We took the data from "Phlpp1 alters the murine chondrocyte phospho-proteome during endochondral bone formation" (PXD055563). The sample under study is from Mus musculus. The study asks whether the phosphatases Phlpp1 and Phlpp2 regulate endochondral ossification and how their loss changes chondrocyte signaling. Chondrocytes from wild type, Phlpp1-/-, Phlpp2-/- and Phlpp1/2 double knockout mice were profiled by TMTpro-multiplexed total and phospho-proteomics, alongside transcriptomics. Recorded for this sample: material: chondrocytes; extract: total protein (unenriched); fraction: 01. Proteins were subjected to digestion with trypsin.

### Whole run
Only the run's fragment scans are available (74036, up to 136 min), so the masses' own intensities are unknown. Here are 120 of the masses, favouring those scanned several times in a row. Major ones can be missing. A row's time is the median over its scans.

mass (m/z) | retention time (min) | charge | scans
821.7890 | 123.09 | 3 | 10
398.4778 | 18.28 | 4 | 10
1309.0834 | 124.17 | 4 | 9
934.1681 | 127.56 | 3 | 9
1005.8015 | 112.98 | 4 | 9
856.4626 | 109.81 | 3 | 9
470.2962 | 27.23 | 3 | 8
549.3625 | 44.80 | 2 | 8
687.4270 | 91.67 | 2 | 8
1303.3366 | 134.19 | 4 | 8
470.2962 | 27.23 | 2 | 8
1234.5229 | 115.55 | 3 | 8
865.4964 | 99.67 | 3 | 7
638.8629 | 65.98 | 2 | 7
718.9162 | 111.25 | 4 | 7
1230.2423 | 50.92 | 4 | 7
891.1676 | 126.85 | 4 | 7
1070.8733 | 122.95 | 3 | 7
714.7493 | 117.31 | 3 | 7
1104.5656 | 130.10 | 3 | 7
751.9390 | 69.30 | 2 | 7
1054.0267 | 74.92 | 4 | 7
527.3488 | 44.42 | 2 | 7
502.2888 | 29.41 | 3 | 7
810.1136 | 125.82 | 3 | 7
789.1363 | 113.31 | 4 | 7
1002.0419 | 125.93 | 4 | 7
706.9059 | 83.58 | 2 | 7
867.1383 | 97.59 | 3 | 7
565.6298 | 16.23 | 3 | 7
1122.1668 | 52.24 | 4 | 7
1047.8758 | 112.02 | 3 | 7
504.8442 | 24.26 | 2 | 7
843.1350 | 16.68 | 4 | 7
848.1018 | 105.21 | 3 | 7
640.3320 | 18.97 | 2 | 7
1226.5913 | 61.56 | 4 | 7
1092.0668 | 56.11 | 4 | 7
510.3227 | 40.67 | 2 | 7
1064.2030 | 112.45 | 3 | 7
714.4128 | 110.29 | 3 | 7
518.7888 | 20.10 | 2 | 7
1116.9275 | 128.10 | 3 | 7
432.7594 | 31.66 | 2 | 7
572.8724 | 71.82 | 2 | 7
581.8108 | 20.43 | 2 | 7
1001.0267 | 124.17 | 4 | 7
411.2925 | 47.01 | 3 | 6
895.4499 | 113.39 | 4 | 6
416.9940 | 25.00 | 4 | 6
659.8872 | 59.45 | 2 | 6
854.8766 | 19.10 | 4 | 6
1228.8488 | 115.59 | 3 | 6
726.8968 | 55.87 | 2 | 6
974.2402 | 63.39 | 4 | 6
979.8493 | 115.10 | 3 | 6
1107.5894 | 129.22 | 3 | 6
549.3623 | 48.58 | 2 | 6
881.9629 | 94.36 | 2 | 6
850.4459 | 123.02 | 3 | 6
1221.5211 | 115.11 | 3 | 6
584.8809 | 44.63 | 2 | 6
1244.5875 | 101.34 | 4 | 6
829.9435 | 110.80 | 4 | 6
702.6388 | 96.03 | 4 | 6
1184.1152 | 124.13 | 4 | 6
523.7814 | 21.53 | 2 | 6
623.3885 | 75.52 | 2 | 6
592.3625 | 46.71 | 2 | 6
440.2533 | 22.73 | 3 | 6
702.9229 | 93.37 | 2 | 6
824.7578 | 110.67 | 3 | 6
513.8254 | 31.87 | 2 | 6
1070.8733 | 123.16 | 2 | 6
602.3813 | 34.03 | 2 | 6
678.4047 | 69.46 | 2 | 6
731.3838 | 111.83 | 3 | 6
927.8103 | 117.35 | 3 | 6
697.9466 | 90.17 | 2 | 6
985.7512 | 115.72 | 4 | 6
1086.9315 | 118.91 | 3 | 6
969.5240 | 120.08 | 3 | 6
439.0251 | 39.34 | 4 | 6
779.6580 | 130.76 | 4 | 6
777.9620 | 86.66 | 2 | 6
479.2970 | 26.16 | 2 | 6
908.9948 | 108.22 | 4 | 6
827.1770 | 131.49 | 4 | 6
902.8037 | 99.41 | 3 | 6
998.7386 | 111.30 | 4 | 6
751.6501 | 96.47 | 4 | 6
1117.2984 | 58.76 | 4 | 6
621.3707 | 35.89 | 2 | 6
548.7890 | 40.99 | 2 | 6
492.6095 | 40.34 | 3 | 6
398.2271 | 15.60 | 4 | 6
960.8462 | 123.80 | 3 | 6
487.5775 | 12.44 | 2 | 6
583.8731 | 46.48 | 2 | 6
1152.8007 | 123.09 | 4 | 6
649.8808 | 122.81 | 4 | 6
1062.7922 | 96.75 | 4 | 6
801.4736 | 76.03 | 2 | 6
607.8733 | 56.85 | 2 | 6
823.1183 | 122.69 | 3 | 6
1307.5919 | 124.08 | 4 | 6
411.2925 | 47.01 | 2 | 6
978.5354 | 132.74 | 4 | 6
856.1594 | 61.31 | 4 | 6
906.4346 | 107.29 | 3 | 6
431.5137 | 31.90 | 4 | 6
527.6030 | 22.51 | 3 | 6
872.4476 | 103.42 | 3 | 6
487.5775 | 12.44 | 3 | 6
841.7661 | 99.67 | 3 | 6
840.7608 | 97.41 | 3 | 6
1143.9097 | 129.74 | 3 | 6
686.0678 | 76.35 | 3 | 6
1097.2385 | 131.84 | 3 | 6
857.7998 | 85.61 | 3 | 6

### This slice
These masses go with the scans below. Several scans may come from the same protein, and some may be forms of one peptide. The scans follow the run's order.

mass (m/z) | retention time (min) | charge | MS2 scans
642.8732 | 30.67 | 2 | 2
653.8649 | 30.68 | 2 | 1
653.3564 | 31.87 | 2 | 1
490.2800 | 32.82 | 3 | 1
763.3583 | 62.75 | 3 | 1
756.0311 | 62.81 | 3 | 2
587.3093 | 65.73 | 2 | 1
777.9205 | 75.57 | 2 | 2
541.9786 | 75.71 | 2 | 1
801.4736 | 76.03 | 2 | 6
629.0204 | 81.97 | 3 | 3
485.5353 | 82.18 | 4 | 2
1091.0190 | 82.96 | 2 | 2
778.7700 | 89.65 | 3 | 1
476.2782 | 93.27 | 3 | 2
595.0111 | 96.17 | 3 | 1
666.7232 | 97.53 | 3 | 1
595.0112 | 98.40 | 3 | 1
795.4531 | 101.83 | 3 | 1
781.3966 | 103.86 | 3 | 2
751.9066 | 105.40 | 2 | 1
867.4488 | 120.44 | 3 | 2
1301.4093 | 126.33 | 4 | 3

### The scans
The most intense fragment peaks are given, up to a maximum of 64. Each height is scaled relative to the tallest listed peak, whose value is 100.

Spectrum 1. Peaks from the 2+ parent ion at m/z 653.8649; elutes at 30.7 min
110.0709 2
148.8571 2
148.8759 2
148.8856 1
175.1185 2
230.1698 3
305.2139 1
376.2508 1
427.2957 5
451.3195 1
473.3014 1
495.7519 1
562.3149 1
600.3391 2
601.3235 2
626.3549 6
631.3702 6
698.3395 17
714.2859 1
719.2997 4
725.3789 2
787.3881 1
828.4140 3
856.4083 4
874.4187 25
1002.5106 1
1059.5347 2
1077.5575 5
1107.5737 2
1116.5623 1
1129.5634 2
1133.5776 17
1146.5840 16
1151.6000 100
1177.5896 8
Match: (tmtpro)-AQGDASK(tmtpro), carrying a sodium ion in place of a proton (+21.982 Da) at an undetermined site 40% or something unlisted 60%
Peak annotations:
mz,ion
698.3395,b4
856.4083,b6
828.4140,a6
305.2139,tag ion
451.3195,y1
376.2508,b1

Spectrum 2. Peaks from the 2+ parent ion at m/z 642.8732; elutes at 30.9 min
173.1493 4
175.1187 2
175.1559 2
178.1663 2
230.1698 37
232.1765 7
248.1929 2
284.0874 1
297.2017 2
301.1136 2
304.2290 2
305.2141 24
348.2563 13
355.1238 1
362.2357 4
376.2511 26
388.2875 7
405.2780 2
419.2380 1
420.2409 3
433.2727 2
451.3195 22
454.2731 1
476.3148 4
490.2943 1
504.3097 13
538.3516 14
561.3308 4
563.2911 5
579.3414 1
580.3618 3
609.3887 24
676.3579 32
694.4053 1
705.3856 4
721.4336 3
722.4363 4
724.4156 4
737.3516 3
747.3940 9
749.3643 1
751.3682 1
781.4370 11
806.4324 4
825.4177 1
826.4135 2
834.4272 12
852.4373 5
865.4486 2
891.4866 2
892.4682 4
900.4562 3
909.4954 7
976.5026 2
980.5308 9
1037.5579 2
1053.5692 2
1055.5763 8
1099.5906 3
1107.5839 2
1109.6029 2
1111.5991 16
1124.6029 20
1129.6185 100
Match: (tmtpro)-AQGDASK(tmtpro) 99%
Peak annotations:
mz,ion
676.3579,b4
376.2511,b1
305.2141,tag ion
609.3887,y3
451.3195,y1
538.3516,y2
348.2563,a1
504.3097,b2
834.4272,b6
781.4370,y5
747.3940,b5
909.4954,y6
724.4156,y4
892.4682,y6-17
561.3308,b3
806.4324,a6
476.3148,a2
301.1136,internal QGD
891.4866,y6-18

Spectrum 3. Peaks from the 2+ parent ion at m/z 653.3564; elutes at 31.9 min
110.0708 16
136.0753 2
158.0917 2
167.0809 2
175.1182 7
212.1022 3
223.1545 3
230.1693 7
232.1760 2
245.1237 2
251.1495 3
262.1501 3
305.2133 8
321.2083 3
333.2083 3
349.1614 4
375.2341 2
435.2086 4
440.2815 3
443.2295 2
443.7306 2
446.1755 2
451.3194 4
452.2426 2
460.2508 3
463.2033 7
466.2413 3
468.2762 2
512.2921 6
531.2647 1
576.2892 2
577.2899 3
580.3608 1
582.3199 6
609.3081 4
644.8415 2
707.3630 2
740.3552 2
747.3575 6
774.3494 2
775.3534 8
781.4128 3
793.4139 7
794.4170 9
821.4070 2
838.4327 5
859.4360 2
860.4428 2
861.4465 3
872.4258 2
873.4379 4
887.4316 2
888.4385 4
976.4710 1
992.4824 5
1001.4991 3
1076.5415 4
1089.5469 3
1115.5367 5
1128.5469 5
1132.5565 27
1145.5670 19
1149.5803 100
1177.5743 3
Match: (tmtpro)-YGGPNHISR via the M+1 peak 90%
Peak annotations:
mz,ion
110.0708,H immonium
794.4170,b5+i
305.2133,tag ion
175.1182,y1
793.4139,b5
582.3199,b3
512.2921,y4
609.3081,y5-17
440.2815,a1
262.1501,y2
375.2341,y3
136.0753,Y immonium
158.0917,y1-17
468.2762,b1
245.1237,y2-17

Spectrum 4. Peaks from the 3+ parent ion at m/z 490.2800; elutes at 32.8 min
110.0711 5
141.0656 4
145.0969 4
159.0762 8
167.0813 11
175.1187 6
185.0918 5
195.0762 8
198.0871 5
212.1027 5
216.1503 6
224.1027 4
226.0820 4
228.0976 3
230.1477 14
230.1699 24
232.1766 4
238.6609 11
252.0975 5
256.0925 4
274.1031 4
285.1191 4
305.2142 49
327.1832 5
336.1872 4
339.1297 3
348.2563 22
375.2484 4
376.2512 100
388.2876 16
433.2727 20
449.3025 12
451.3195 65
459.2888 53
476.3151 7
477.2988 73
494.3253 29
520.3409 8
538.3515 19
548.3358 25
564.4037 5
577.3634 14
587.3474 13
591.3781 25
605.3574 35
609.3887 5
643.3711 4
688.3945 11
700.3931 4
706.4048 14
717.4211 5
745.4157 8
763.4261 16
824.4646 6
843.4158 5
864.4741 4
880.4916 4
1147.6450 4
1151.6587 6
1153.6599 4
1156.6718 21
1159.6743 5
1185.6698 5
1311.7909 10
Match: unknown

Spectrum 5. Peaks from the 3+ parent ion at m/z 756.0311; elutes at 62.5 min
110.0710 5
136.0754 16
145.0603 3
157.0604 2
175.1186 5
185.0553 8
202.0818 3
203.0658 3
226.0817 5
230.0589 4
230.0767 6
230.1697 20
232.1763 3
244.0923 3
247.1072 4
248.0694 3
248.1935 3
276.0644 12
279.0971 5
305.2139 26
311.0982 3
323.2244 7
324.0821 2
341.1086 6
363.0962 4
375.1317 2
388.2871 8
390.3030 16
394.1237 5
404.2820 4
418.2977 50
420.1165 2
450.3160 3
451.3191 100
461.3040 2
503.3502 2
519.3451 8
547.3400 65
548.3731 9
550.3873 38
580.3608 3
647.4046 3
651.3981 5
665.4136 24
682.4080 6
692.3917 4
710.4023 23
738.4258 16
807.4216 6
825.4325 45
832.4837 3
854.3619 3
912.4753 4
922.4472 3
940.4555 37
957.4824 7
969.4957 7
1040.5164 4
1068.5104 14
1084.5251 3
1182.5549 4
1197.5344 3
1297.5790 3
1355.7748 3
Match: (tmtpro)-IEYDDQNDGSC(cam)DVK(tmtpro) 99%
Peak annotations:
mz,ion
451.3191,y1
547.3400,b2
418.2977,b1
825.4325,b4
550.3873,y2
940.4555,b5
305.2139,tag ion
665.4136,y3
710.4023,b3
136.0754,Y immonium
390.3030,a1
1068.5104,b6
276.0644,internal C(cam)D
519.3451,a2
969.4957,y6
682.4080,a3
807.4216,b4-18
230.0767,internal ND
279.0971,internal YD
394.1237,internal YDD
912.4753,y5
230.0589,internal SC(cam)-18
363.0962,internal SC(cam)D
1182.5549,b7
692.3917,b3-18
1040.5164,a6
248.0694,internal SC(cam)
244.0923,internal DQ
1084.5251,y7
145.0603,internal GS
1297.5790,b8
202.0818,internal ND-28
922.4472,b5-18
647.4046,y3-18
420.1165,internal DGSC(cam)
375.1317,internal C(cam)DV

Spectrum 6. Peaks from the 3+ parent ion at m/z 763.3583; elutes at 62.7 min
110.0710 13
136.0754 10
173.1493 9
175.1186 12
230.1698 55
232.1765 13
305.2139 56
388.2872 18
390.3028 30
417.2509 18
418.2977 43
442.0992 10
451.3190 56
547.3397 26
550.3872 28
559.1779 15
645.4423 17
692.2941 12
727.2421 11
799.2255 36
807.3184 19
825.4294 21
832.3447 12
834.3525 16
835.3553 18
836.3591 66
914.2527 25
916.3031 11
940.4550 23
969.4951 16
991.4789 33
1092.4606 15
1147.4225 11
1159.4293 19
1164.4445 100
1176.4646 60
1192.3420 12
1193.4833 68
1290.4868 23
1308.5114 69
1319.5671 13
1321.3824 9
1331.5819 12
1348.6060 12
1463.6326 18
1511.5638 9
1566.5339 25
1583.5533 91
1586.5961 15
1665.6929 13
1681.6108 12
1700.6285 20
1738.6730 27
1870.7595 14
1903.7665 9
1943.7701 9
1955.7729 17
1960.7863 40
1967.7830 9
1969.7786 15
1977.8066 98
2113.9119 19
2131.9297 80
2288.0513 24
Compared with scan 5, this peptide measures about 21.98 Da heavier. Shared peaks include scan 5's b1, b2, b4, b5, y1, y2 and y6. Shifted by that mass: scan 5's b8 to 1319.5671.
Match: (tmtpro)-IEYDDQNDGSC(cam)DVK(tmtpro) with a sodium ion in place of a proton (+21.982 Da); the site is not settled 90%
Peak annotations:
mz,ion
305.2139,tag ion
451.3190,y1
418.2977,b1
390.3028,a1
550.3872,y2
1738.6730,b12
547.3397,b2
2288.0513,precursor
940.4550,b5
825.4294,b4
969.4951,y6
1870.7595,y13
1319.5671,b8
1331.5819,y9-17
1348.6060,y9
442.0992,internal D(na)GSC(cam)
136.0754,Y immonium

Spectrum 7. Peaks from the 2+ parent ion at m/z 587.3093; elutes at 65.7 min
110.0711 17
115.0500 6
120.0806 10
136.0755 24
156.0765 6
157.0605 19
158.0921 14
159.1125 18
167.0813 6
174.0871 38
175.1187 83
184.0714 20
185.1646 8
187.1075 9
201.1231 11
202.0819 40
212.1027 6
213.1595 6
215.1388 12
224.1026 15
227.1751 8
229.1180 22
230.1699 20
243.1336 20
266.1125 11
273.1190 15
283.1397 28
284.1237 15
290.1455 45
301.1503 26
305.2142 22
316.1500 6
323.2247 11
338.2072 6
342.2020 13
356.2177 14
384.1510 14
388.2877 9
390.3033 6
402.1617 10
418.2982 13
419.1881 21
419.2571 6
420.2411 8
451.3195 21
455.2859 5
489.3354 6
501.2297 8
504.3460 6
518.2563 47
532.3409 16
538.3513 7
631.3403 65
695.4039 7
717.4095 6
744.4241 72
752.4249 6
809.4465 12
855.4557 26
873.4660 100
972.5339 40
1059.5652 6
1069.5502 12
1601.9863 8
Match: NSVELLVEDR 99%
Peak annotations:
mz,ion
873.4660,y7
175.1187,y1
744.4241,y6
631.3403,y5
518.2563,y4
290.1455,y2
972.5339,y8
202.0819,b2
174.0871,a2
283.1397,b3-18
301.1503,b3
855.4557,y7-18
229.1180,internal VE
419.1881,y3
184.0714,b2-18
243.1336,internal EL
159.1125,internal SV-28
284.1237,b3-17
273.1190,y2-17
158.0921,y1-17
356.2177,internal ELL
342.2020,internal VEL
215.1388,internal EL-28
201.1231,internal VE-28
402.1617,y3-17
187.1075,internal SV
185.1646,internal LV-28
501.2297,y4-17
227.1751,internal LL
213.1595,internal LV
1059.5652,y9
316.1500,internal SVE
338.2072,internal ELL-18
455.2859,internal VELL

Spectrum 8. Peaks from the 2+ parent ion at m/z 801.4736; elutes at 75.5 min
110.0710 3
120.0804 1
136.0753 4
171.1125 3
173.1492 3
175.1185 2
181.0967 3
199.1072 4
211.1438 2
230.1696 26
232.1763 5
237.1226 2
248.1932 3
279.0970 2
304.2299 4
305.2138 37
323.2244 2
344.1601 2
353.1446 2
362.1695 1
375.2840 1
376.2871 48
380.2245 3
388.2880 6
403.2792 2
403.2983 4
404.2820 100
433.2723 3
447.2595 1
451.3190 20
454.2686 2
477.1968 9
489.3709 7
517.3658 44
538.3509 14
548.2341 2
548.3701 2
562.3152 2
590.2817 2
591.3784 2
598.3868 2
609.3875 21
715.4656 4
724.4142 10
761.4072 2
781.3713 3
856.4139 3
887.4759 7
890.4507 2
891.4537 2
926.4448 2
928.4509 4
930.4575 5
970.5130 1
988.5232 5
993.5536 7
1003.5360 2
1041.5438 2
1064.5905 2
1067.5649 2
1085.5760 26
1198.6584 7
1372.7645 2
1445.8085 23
Match: (tmtpro)-VLPTYDASK(tmtpro) 99%
Peak annotations:
mz,ion
404.2820,b1
376.2871,a1
517.3658,b2
305.2138,tag ion
1085.5760,y7
609.3875,y3
451.3190,y1
538.3509,y2
724.4142,y4
477.1968,internal PTYD
1198.6584,y8
489.3709,a2
993.5536,b6
887.4759,y5
988.5232,y6
199.1072,internal PT
136.0753,Y immonium
715.4656,b4
181.0967,internal PT-18
171.1125,internal PT-28
1067.5649,y7-18
1064.5905,b7
548.2341,internal PTYDA
344.1601,internal PTY-18
211.1438,internal LP
591.3784,y3-18
279.0970,internal YD
362.1695,internal PTY
970.5130,y6-18

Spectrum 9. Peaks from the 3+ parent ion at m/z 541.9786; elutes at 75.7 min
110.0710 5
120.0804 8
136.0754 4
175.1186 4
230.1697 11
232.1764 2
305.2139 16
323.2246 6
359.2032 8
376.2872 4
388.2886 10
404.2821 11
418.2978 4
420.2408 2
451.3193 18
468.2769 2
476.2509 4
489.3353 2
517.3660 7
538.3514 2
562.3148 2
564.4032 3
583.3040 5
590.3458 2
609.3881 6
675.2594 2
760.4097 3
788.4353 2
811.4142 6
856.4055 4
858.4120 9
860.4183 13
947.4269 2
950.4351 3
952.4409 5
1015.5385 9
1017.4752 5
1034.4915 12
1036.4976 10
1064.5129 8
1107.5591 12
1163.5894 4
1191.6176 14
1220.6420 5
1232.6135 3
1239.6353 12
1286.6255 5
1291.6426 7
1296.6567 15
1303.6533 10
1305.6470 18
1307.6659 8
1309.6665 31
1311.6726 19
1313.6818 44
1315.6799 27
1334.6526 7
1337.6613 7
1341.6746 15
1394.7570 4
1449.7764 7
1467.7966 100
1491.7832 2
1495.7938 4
Match: (tmtpro)-VLPTYDASK(tmtpro) with a sodium ion in place of a proton (+21.982 Da); the site is not settled 40% or something unlisted 60%
Peak annotations:
mz,ion
451.3193,y1
305.2139,tag ion
1107.5591,y7
404.2821,b1
1015.5385,b6
517.3660,b2
609.3881,y3
1220.6420,y8
376.2872,a1
136.0754,Y immonium
538.3514,y2

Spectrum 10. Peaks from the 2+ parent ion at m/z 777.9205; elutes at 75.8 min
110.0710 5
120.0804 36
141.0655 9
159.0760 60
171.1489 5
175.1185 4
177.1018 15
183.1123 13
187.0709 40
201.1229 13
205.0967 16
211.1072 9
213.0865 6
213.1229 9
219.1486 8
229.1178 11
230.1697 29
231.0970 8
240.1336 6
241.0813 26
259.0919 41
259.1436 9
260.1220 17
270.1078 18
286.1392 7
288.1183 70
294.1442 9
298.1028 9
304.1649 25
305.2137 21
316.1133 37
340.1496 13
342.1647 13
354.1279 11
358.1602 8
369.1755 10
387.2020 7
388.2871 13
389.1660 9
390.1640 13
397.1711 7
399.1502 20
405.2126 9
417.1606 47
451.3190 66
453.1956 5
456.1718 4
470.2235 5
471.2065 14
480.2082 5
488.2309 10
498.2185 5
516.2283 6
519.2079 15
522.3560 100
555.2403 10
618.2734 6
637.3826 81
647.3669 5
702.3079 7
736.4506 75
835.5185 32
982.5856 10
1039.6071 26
Match: TGEEVGFVVDAK(tmtpro) 99%
Peak annotations:
mz,ion
522.3560,y2
637.3826,y3
736.4506,y4
288.1183,b3
451.3190,y1
159.0760,b2
417.1606,b4
259.0919,internal EE
187.0709,internal GE
316.1133,internal GEE
120.0804,F immonium
835.5185,y5
241.0813,internal EE-18
1039.6071,y7
304.1649,internal VGF
305.2137,tag ion
399.1502,b4-18
270.1078,b3-18
260.1220,a3
205.0967,internal GF
177.1018,internal GF-28
201.1229,internal EV-28
340.1496,internal EEV-18
229.1178,internal EV
488.2309,a5
982.5856,y6
555.2403,b6-18
141.0655,b2-18
389.1660,a4
298.1028,internal GEE-18
211.1072,internal EV-18
358.1602,internal EEV
231.0970,internal EE-28
286.1392,internal EVG
702.3079,b7-18
516.2283,b5
498.2185,b5-18

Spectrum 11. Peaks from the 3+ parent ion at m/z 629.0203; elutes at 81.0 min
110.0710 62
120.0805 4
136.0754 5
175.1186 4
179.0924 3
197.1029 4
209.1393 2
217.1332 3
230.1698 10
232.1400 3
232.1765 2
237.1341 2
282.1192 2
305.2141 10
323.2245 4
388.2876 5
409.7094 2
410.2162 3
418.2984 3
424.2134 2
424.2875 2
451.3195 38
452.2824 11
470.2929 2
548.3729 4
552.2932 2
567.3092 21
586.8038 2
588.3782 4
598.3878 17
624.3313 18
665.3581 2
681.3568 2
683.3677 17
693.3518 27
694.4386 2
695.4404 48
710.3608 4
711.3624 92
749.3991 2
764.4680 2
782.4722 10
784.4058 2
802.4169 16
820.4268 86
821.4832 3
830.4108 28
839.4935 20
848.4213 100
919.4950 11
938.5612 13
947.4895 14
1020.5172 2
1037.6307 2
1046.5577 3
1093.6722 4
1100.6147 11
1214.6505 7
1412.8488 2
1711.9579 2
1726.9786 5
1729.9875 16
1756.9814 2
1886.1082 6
Match: (tmtpro)-FN(deam)GSHVVGSPFK(tmtpro) 99%
Peak annotations:
mz,ion
848.4213,b5
711.3624,b4
820.4268,a5
110.0710,H immonium
695.4404,y3
451.3195,y1
830.4108,b5-18
693.3518,b4-18
567.3092,b2
839.4935,y5
624.3313,b3
683.3677,a4
598.3878,y2
947.4895,b6
938.5612,y6
452.2824,b1
919.4950,a6
305.2141,tag ion
782.4722,y4
120.0805,F immonium
1046.5577,b7
821.4832,y5-18
282.1192,internal GSH
424.2875,a1
1037.6307,y7
209.1393,internal HV-28
552.2932,b8^2
586.8038,b9-18^2
764.4680,y4-18
237.1341,internal HV

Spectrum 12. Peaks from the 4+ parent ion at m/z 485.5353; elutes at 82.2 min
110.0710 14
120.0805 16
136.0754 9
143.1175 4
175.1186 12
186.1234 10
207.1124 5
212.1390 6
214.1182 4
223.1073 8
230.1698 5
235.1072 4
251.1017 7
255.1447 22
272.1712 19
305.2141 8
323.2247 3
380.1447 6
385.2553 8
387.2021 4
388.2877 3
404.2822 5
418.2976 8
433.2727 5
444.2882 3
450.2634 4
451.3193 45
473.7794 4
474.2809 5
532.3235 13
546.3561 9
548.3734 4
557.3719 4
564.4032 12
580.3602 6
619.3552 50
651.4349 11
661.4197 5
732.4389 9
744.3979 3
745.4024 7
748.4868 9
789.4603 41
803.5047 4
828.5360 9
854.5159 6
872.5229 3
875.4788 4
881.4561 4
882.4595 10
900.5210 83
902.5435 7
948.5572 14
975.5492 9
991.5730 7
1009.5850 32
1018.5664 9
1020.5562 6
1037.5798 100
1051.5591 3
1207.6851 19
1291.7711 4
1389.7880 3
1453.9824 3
Match: (tmtpro)-RLPNN(deam)HIGISFIPR 55% or (tmtpro)-RLPN(deam)NHIGISFIPR 45%
Too few site-determining ions to place the modification firmly.
Peak annotations (best match):
mz,ion
1037.5798,b6
900.5210,b5
619.3552,y5
789.4603,y7
1009.5850,a6
255.1447,y2-17
1207.6851,b8
272.1712,y2
120.0805,F immonium
110.0710,H immonium
532.3235,y4
175.1186,y1
732.4389,y6
305.2141,tag ion
385.2553,y3
902.5435,y8
1020.5562,b6-17
207.1124,internal SF-28
235.1072,internal SF
557.3719,b2-17
872.5229,a5
1389.7880,b10-18

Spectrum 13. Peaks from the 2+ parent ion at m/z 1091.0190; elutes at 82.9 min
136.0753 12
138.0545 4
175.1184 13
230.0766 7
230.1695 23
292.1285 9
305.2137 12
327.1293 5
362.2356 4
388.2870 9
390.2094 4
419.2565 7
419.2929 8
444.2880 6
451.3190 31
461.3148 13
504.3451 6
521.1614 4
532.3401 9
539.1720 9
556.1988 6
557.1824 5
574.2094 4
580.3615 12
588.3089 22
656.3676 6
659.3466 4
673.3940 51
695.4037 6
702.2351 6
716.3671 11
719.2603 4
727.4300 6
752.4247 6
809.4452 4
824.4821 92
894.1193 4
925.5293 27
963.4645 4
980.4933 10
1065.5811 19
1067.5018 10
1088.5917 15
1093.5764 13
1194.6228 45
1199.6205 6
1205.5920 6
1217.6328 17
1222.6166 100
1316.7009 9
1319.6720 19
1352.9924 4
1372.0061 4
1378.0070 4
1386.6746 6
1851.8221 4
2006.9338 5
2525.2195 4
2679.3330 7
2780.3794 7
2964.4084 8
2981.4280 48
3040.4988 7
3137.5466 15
Match: DNADGTYQVEYTPFEK(tmtpro) 99%
Peak annotations:
mz,ion
824.4821,y4
451.3190,y1
925.5293,y5
1217.6328,y7
1088.5917,y6
305.2137,tag ion
580.3615,y2
136.0753,Y immonium
1316.7009,y8
230.0766,b2
1199.6205,y7-18
727.4300,y3
556.1988,b6-18
557.1824,b6-17
574.2094,b6
719.2603,b7-18

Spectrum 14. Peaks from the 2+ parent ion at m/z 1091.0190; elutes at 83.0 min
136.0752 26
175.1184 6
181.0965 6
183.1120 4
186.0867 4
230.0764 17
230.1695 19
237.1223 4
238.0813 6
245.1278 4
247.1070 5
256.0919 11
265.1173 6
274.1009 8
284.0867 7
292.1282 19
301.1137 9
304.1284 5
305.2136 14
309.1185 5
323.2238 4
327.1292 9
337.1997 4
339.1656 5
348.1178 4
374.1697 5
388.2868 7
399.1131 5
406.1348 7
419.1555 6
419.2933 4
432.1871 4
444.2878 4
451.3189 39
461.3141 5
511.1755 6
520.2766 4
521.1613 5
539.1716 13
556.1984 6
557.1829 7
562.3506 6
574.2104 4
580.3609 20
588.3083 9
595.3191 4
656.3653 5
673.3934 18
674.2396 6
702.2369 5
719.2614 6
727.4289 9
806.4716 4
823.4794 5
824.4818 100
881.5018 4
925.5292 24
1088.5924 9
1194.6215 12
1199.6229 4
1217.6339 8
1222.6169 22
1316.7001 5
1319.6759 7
The same precursor as scan 13 and at about the same time. Shared peaks include scan 13's y1, y2, y3, y4, y5, y6, y7 and y8.
Match: DNADGTYQVEYTPFEK(tmtpro) 99%
Peak annotations:
mz,ion
824.4818,y4
451.3189,y1
136.0752,Y immonium
925.5292,y5
580.3609,y2
292.1282,internal YQ
230.0764,b2
305.2136,tag ion
256.0919,internal DGT-18
727.4289,y3
301.1137,b3
1088.5924,y6
1217.6339,y7
274.1009,internal DGT
557.1829,b6-17
284.0867,b3-17
719.2614,b7-18
556.1984,b6-18
562.3506,y2-18
265.1173,internal TY
1316.7001,y8
399.1131,b4-17
374.1697,internal PFE
247.1070,internal TY-18
806.4716,y4-18
574.2104,b6
237.1223,internal TY-28
245.1278,internal PF
186.0867,internal NA
1199.6229,y7-18

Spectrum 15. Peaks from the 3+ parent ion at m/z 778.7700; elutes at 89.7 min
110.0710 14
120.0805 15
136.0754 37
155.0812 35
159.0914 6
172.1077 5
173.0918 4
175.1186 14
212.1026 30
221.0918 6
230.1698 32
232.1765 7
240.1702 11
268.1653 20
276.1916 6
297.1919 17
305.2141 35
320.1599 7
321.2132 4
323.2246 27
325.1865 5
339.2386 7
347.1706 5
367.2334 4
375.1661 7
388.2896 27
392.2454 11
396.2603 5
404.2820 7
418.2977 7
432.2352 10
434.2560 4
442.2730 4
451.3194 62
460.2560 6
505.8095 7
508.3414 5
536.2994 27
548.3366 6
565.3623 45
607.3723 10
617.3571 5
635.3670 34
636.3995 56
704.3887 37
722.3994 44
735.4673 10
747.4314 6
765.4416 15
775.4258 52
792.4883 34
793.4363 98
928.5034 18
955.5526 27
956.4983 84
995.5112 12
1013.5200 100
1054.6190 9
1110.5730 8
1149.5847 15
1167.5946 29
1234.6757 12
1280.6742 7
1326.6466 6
Match: (tmtpro)-SGSVSAYGPGLVYGVANK(tmtpro) 99%
Peak annotations:
mz,ion
1013.5200,b8
793.4363,b6
956.4983,b7
451.3194,y1
636.3995,y3
775.4258,b6-18
565.3623,y2
722.3994,b5
136.0754,Y immonium
704.3887,b5-18
155.0812,internal GP
305.2141,tag ion
792.4883,y5
635.3670,b4
212.1026,internal GPG
1167.5946,b10
536.2994,b3
955.5526,y6
268.1653,internal PGL
928.5034,a7
765.4416,a6
1149.5847,b10-18
995.5112,b8-18
392.2454,b1
735.4673,y4
607.3723,a4
1054.6190,y7
1110.5730,b9
1280.6742,b11
320.1599,internal VYG
375.1661,internal YGPG
221.0918,internal YG
548.3366,y2-17
617.3571,b4-18
325.1865,internal GPGL
367.2334,internal PGLV

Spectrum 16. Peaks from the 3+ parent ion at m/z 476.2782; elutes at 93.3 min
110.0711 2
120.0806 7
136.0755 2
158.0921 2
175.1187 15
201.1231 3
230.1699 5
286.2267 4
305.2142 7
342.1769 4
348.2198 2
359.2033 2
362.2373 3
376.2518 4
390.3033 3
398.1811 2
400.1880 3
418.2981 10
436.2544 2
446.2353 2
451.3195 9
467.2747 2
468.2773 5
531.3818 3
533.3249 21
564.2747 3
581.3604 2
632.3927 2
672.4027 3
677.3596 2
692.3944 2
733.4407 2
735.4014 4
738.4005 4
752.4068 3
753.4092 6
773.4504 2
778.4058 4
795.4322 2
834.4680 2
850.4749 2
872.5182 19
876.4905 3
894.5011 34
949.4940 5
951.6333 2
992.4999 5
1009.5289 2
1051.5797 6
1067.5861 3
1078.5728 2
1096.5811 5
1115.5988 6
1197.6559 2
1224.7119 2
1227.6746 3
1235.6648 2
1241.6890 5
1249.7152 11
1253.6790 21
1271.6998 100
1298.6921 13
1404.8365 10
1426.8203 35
Match: unidentified

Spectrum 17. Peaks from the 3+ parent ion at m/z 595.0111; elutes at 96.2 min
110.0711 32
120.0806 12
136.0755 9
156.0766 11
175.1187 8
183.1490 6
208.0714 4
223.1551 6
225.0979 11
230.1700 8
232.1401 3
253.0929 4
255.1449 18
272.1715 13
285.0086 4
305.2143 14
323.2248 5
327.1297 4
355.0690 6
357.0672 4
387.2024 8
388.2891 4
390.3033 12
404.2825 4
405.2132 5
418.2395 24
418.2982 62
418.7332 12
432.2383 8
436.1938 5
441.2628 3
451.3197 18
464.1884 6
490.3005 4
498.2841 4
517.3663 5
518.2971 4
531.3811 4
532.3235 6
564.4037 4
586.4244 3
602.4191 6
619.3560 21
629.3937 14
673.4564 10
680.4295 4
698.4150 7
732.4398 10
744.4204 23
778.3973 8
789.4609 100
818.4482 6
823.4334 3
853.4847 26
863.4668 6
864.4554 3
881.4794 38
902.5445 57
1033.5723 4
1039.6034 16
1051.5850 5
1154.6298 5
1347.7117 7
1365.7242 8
Match: (tmtpro)-LPNN(deam)HIGISFIPR 99%
Peak annotations:
mz,ion
789.4609,y7
418.2982,b1
902.5445,y8
881.4794,b5
110.0711,H immonium
853.4847,a5
744.4204,b4
619.3560,y5
255.1449,y2-17
1039.6034,y9
305.2143,tag ion
629.3937,b3
272.1715,y2
390.3033,a1
120.0806,F immonium
225.0979,internal N(deam)H-28
732.4398,y6
1365.7242,y12
175.1187,y1
432.2383,b5-18^2
1347.7117,y12-18
532.3235,y4
863.4668,b5-18
464.1884,internal PNN(deam)H
405.2132,internal GISF
1051.5850,b7
1154.6298,y10
1033.5723,b7-18
327.1297,internal PNN(deam)
253.0929,internal N(deam)H
864.4554,b5-17

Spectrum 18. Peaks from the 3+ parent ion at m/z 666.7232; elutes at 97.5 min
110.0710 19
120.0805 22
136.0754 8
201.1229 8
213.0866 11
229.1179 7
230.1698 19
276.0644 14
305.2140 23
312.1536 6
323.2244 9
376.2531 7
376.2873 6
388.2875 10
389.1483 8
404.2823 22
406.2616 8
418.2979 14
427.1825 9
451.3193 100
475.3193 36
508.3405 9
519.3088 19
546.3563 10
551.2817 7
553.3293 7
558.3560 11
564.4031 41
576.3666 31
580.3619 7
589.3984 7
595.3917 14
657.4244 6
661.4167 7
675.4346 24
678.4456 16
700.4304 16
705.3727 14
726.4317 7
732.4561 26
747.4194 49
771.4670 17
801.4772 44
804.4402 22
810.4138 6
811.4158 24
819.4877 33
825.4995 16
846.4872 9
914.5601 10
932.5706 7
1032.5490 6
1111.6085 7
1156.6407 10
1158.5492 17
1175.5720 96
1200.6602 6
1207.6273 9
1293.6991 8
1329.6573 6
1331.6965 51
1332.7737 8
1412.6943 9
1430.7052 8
Match: (tmtpro)-VATVGSIC(cam)DLNLK(tmtpro) 99%
Peak annotations:
mz,ion
451.3193,y1
801.4772,b6-18
564.4031,y2
475.3193,b2
819.4877,b6
576.3666,b3
732.4561,b5
675.4346,b4
305.2140,tag ion
404.2823,b1
678.4456,y3
558.3560,b3-18
914.5601,b7-18
1207.6273,b9
389.1483,internal IC(cam)D
661.4167,y3-17
932.5706,b7
376.2873,a1
657.4244,b4-18

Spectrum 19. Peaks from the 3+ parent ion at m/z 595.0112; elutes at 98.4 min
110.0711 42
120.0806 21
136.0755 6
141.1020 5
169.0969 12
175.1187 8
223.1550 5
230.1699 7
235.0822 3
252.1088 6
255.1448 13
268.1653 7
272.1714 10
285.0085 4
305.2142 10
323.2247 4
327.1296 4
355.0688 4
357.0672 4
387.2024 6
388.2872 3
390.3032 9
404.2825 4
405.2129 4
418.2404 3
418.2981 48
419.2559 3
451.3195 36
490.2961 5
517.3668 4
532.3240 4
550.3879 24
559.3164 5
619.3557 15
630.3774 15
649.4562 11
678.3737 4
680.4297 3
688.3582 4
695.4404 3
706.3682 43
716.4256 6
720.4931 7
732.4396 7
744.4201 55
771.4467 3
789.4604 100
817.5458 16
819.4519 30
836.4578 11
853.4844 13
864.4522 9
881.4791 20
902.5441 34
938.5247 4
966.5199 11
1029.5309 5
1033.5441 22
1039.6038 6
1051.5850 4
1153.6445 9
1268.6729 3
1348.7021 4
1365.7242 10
The same precursor as scan 17, but 2 min later. A modification may sit on another residue here, which would move the fragments between the two sites. The peaks in common include scan 17's y2, y4, y5, y6, y7, y8, y9 and y12.
Match: (tmtpro)-LPN(deam)NHIGISFIPR 98%
Peak annotations:
mz,ion
789.4604,y7
744.4201,b4
418.2981,b1
110.0711,H immonium
902.5441,y8
120.0806,F immonium
881.4791,b5
619.3557,y5
630.3774,b3
853.4844,a5
255.1448,y2-17
272.1714,y2
305.2142,tag ion
1365.7242,y12
1153.6445,y10
390.3032,a1
864.4522,b5-17
175.1187,y1
732.4396,y6
716.4256,a4
1039.6038,y9
252.1088,internal NH
327.1296,internal PN(deam)N
1348.7021,y12-17
1051.5850,b7
532.3240,y4
405.2129,internal GISF
1268.6729,y11
771.4467,y7-18

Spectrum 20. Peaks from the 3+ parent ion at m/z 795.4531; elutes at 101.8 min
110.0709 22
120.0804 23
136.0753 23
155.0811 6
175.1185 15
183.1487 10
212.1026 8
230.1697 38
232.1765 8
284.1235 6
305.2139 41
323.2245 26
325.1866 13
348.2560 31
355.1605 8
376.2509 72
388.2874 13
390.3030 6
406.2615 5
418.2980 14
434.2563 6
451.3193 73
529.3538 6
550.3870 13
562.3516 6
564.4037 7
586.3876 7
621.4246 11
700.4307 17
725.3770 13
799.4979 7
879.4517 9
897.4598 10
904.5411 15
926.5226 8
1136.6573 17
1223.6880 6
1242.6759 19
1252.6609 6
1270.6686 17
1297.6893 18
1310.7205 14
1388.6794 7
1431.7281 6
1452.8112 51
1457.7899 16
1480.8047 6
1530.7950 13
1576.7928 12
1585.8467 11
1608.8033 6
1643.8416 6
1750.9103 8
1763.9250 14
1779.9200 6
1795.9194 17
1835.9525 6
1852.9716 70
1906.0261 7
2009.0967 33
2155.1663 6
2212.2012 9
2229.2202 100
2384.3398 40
Match: (tmtpro)-APLNVQFSSPLPGEAVK(tmtpro) plus a sodium ion in place of a proton (+21.982 Da), site not determined 90%
Peak annotations:
mz,ion
451.3193,y1
376.2509,b1
305.2139,tag ion
2384.3398,precursor
2009.0967,y16
348.2560,a1
120.0804,F immonium
1136.6573,y8
700.4307,b4
1457.7899,y11
1310.7205,y10
1763.9250,b14
325.1866,internal PLN
550.3870,y2
1585.8467,y12
621.4246,y3
926.5226,y6
799.4979,b5
586.3876,b3
1223.6880,y9

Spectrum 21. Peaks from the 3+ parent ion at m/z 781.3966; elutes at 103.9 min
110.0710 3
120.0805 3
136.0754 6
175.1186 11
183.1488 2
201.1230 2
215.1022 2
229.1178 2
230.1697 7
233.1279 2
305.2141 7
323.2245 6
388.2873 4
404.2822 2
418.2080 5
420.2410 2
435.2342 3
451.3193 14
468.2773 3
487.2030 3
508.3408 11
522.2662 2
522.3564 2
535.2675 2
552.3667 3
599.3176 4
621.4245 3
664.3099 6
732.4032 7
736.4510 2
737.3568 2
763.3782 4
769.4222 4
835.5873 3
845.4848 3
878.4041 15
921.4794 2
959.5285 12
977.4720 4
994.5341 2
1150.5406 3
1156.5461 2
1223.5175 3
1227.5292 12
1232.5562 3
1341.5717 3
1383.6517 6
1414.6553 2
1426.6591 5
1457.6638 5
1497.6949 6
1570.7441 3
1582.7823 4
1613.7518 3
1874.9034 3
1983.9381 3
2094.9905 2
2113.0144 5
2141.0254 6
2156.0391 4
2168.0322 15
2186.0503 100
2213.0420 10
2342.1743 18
Match: (tmtpro)-YMIGVTYGGDNIPLSPYR, carrying a sodium ion in place of a proton (+21.982 Da) at an undetermined site 90%
Peak annotations:
mz,ion
2342.1743,precursor
959.5285,y8
175.1186,y1
732.4032,y6
305.2141,tag ion
136.0754,Y immonium
1383.6517,b10
1497.6949,b11
418.2080,y3-17
1457.6638,y13-17
769.4222,b4
599.3176,b2
468.2773,b1
1874.9034,y17
845.4848,y7
1613.7518,y15-17
435.2342,y3
522.2662,y4

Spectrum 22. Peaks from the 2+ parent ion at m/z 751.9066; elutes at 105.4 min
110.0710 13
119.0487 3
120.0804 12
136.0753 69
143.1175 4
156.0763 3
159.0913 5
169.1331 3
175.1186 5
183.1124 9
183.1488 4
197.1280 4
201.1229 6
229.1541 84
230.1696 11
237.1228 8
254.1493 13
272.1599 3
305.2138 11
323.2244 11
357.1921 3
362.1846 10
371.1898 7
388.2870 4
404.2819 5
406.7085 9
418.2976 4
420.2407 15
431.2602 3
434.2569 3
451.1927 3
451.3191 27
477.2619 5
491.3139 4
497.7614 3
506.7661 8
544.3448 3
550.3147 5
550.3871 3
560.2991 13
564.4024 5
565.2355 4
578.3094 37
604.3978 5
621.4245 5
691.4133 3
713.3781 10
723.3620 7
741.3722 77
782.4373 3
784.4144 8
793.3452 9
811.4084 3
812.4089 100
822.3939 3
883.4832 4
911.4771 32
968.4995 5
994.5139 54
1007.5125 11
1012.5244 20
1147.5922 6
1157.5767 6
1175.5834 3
Match: (tmtpro)-DGTYAVTYVPL 99%
Peak annotations:
mz,ion
812.4089,b5
229.1541,y2
741.3722,b4
136.0753,Y immonium
994.5139,b7-18
578.3094,b3
911.4771,b6
1012.5244,b7
420.2407,b1
560.2991,b3-18
254.1493,internal AVT-18
305.2138,tag ion
713.3781,a4
183.1124,internal VT-18
784.4144,a5
723.3620,b4-18
201.1229,internal VT
1147.5922,a8
1157.5767,b8-18
477.2619,b2
550.3147,a3
883.4832,a6
197.1280,internal VP
169.1331,internal VP-28
1175.5834,b8
272.1599,internal AVT

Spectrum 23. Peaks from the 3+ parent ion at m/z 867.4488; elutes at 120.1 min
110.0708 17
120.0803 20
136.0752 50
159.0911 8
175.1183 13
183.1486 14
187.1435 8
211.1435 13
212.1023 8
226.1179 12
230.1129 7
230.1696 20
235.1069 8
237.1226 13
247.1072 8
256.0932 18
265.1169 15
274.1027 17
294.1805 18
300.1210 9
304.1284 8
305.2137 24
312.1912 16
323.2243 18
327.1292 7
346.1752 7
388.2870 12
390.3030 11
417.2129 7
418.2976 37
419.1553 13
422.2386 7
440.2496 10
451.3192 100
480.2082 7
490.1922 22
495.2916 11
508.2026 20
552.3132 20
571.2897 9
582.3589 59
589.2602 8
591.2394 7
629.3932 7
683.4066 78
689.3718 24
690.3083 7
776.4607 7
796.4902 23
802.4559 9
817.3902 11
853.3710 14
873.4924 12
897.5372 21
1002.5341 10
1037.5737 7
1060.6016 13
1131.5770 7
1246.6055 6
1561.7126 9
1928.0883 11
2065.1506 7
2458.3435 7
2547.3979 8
Match: DGTYAVTYVPLTAGMYTLTMK(tmtpro) 90%
Peak annotations:
mz,ion
451.3192,y1
683.4066,y3
582.3589,y2
136.0752,Y immonium
305.2137,tag ion
796.4902,y4
490.1922,b5-18
897.5372,y5
508.2026,b5
256.0932,b3-18
294.1805,internal PLT-18
274.1027,b3
312.1912,internal PLT
265.1169,internal TY
183.1486,internal PL-28
853.3710,b8-18
1060.6016,y6
419.1553,b4-18
237.1226,internal TY-28
211.1435,internal PL
440.2496,internal PLTAG
571.2897,internal PLTAGM
235.1069,internal YA
589.2602,b6-18
212.1023,internal TAG-18
247.1072,internal TY-18
230.1129,internal TAG
690.3083,b7-18
480.2082,a5

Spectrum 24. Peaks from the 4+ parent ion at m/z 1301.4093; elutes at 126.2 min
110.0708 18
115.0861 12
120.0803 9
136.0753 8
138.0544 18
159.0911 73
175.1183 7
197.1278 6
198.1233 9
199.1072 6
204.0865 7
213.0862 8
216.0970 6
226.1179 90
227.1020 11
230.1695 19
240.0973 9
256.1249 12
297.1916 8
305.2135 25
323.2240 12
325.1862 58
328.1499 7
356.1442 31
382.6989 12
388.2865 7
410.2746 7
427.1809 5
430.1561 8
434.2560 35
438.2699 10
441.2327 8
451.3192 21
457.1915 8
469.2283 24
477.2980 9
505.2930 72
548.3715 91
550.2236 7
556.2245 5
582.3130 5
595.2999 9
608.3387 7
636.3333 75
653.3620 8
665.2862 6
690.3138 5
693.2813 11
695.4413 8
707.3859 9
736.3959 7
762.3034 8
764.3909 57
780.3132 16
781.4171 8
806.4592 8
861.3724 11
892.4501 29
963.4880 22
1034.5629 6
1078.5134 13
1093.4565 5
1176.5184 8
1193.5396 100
Match: (tmtpro)-EAMQQADDWLGVPQVITPEEIIHPDVDEHSVMTYLSQFPK(tmtpro) via the M+1 peak 90%
Peak annotations:
mz,ion
1193.5396,b8
548.3715,y2
226.1179,internal PQ
636.3333,b3
159.0911,W immonium
505.2930,b2
325.1862,internal VPQ
764.3909,b4
434.2560,b1
356.1442,internal PEE
892.4501,b5
305.2135,tag ion
469.2283,internal PEEI
963.4880,b6
451.3192,y1
110.0708,H immonium
1078.5134,b7
693.2813,internal PDVDEH
227.1020,internal PE
438.2699,internal PQVI
477.2980,a2
198.1233,internal PQ-28
120.0803,F immonium
136.0753,Y immonium
457.1915,internal TPEE
430.1561,internal QADD
1176.5184,b8-17
213.0862,internal PD
441.2327,internal ITPE
695.4413,y3
736.3959,a4
608.3387,a3
328.1499,internal TPE
197.1278,internal VP
199.1072,internal TP
216.0970,internal SQ
582.3130,internal PEEII
556.2245,internal PDVDE
427.1809,internal PDVD

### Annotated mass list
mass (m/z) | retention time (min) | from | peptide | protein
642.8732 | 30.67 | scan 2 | (tmtpro)-AQGDASK(tmtpro) | Flnb
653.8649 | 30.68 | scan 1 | (tmtpro)-AQGDASK(tmtpro), carrying a sodium ion in place of a proton (+21.982 Da) at an undetermined site (only a guess) | Flnb, if the peptide is right
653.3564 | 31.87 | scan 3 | (tmtpro)-YGGPNHISR via the M+1 peak | Flnb
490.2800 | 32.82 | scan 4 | unlabelled | -
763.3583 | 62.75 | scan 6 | (tmtpro)-IEYDDQNDGSC(cam)DVK(tmtpro), carrying a sodium ion in place of a proton (+21.982 Da) at an undetermined site | Flnb
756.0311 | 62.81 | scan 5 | (tmtpro)-IEYDDQNDGSC(cam)DVK(tmtpro) | Flnb
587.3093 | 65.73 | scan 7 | NSVELLVEDR | Flnb
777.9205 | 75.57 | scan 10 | TGEEVGFVVDAK(tmtpro) | Flnb
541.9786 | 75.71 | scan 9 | (tmtpro)-VLPTYDASK(tmtpro) with a sodium ion in place of a proton (+21.982 Da) (unlocalised) (only a guess) | Flnb, if the peptide is right
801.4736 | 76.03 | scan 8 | (tmtpro)-VLPTYDASK(tmtpro) | Flnb
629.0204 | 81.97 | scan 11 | (tmtpro)-FN(deam)GSHVVGSPFK(tmtpro) | Flnb
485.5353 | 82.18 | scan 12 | (tmtpro)-RLPNN(deam)HIGISFIPR (site uncertain) | Flnb
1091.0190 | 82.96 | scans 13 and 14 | DNADGTYQVEYTPFEK(tmtpro) | Flnb
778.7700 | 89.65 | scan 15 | (tmtpro)-SGSVSAYGPGLVYGVANK(tmtpro) | Flnb
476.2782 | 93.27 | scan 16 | unlabelled | -
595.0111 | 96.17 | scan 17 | (tmtpro)-LPNN(deam)HIGISFIPR | Flnb
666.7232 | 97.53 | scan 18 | (tmtpro)-VATVGSIC(cam)DLNLK(tmtpro) | Flnb
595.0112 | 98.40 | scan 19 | (tmtpro)-LPN(deam)NHIGISFIPR | Flnb
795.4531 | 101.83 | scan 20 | (tmtpro)-APLNVQFSSPLPGEAVK(tmtpro), carrying a sodium ion in place of a proton (+21.982 Da) at an undetermined site | Flnb
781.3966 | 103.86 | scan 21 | (tmtpro)-YMIGVTYGGDNIPLSPYR with a sodium ion in place of a proton (+21.982 Da); the site is not settled | Flnb
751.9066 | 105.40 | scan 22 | (tmtpro)-DGTYAVTYVPL | Flnb
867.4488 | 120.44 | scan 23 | DGTYAVTYVPLTAGMYTLTMK(tmtpro) | Flnb
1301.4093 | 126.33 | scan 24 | (tmtpro)-EAMQQADDWLGVPQVITPEEIIHPDVDEHSVMTYLSQFPK(tmtpro) via the M+1 peak | Flnb

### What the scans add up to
- Scans 2, 3, 5, 6, 7, 8, 10, 11, 12, 13, 14, 15, 17, 18, 19, 20, 21, 22, 23 and 24: 17 peptides of Filamin-B (Flnb, Q80X90). These scans cover residues 200-239, 350-356, 400-409, 594-607, 878-894, 1187-1207, 1284-1299, 1511-1519, 1588-1605, 1630-1641, 1821-1838, 1956-1969, 2108-2120, 2361-2372 and 2456-2464 of its 2602 residues. Scans 1 and 9 may belong here too.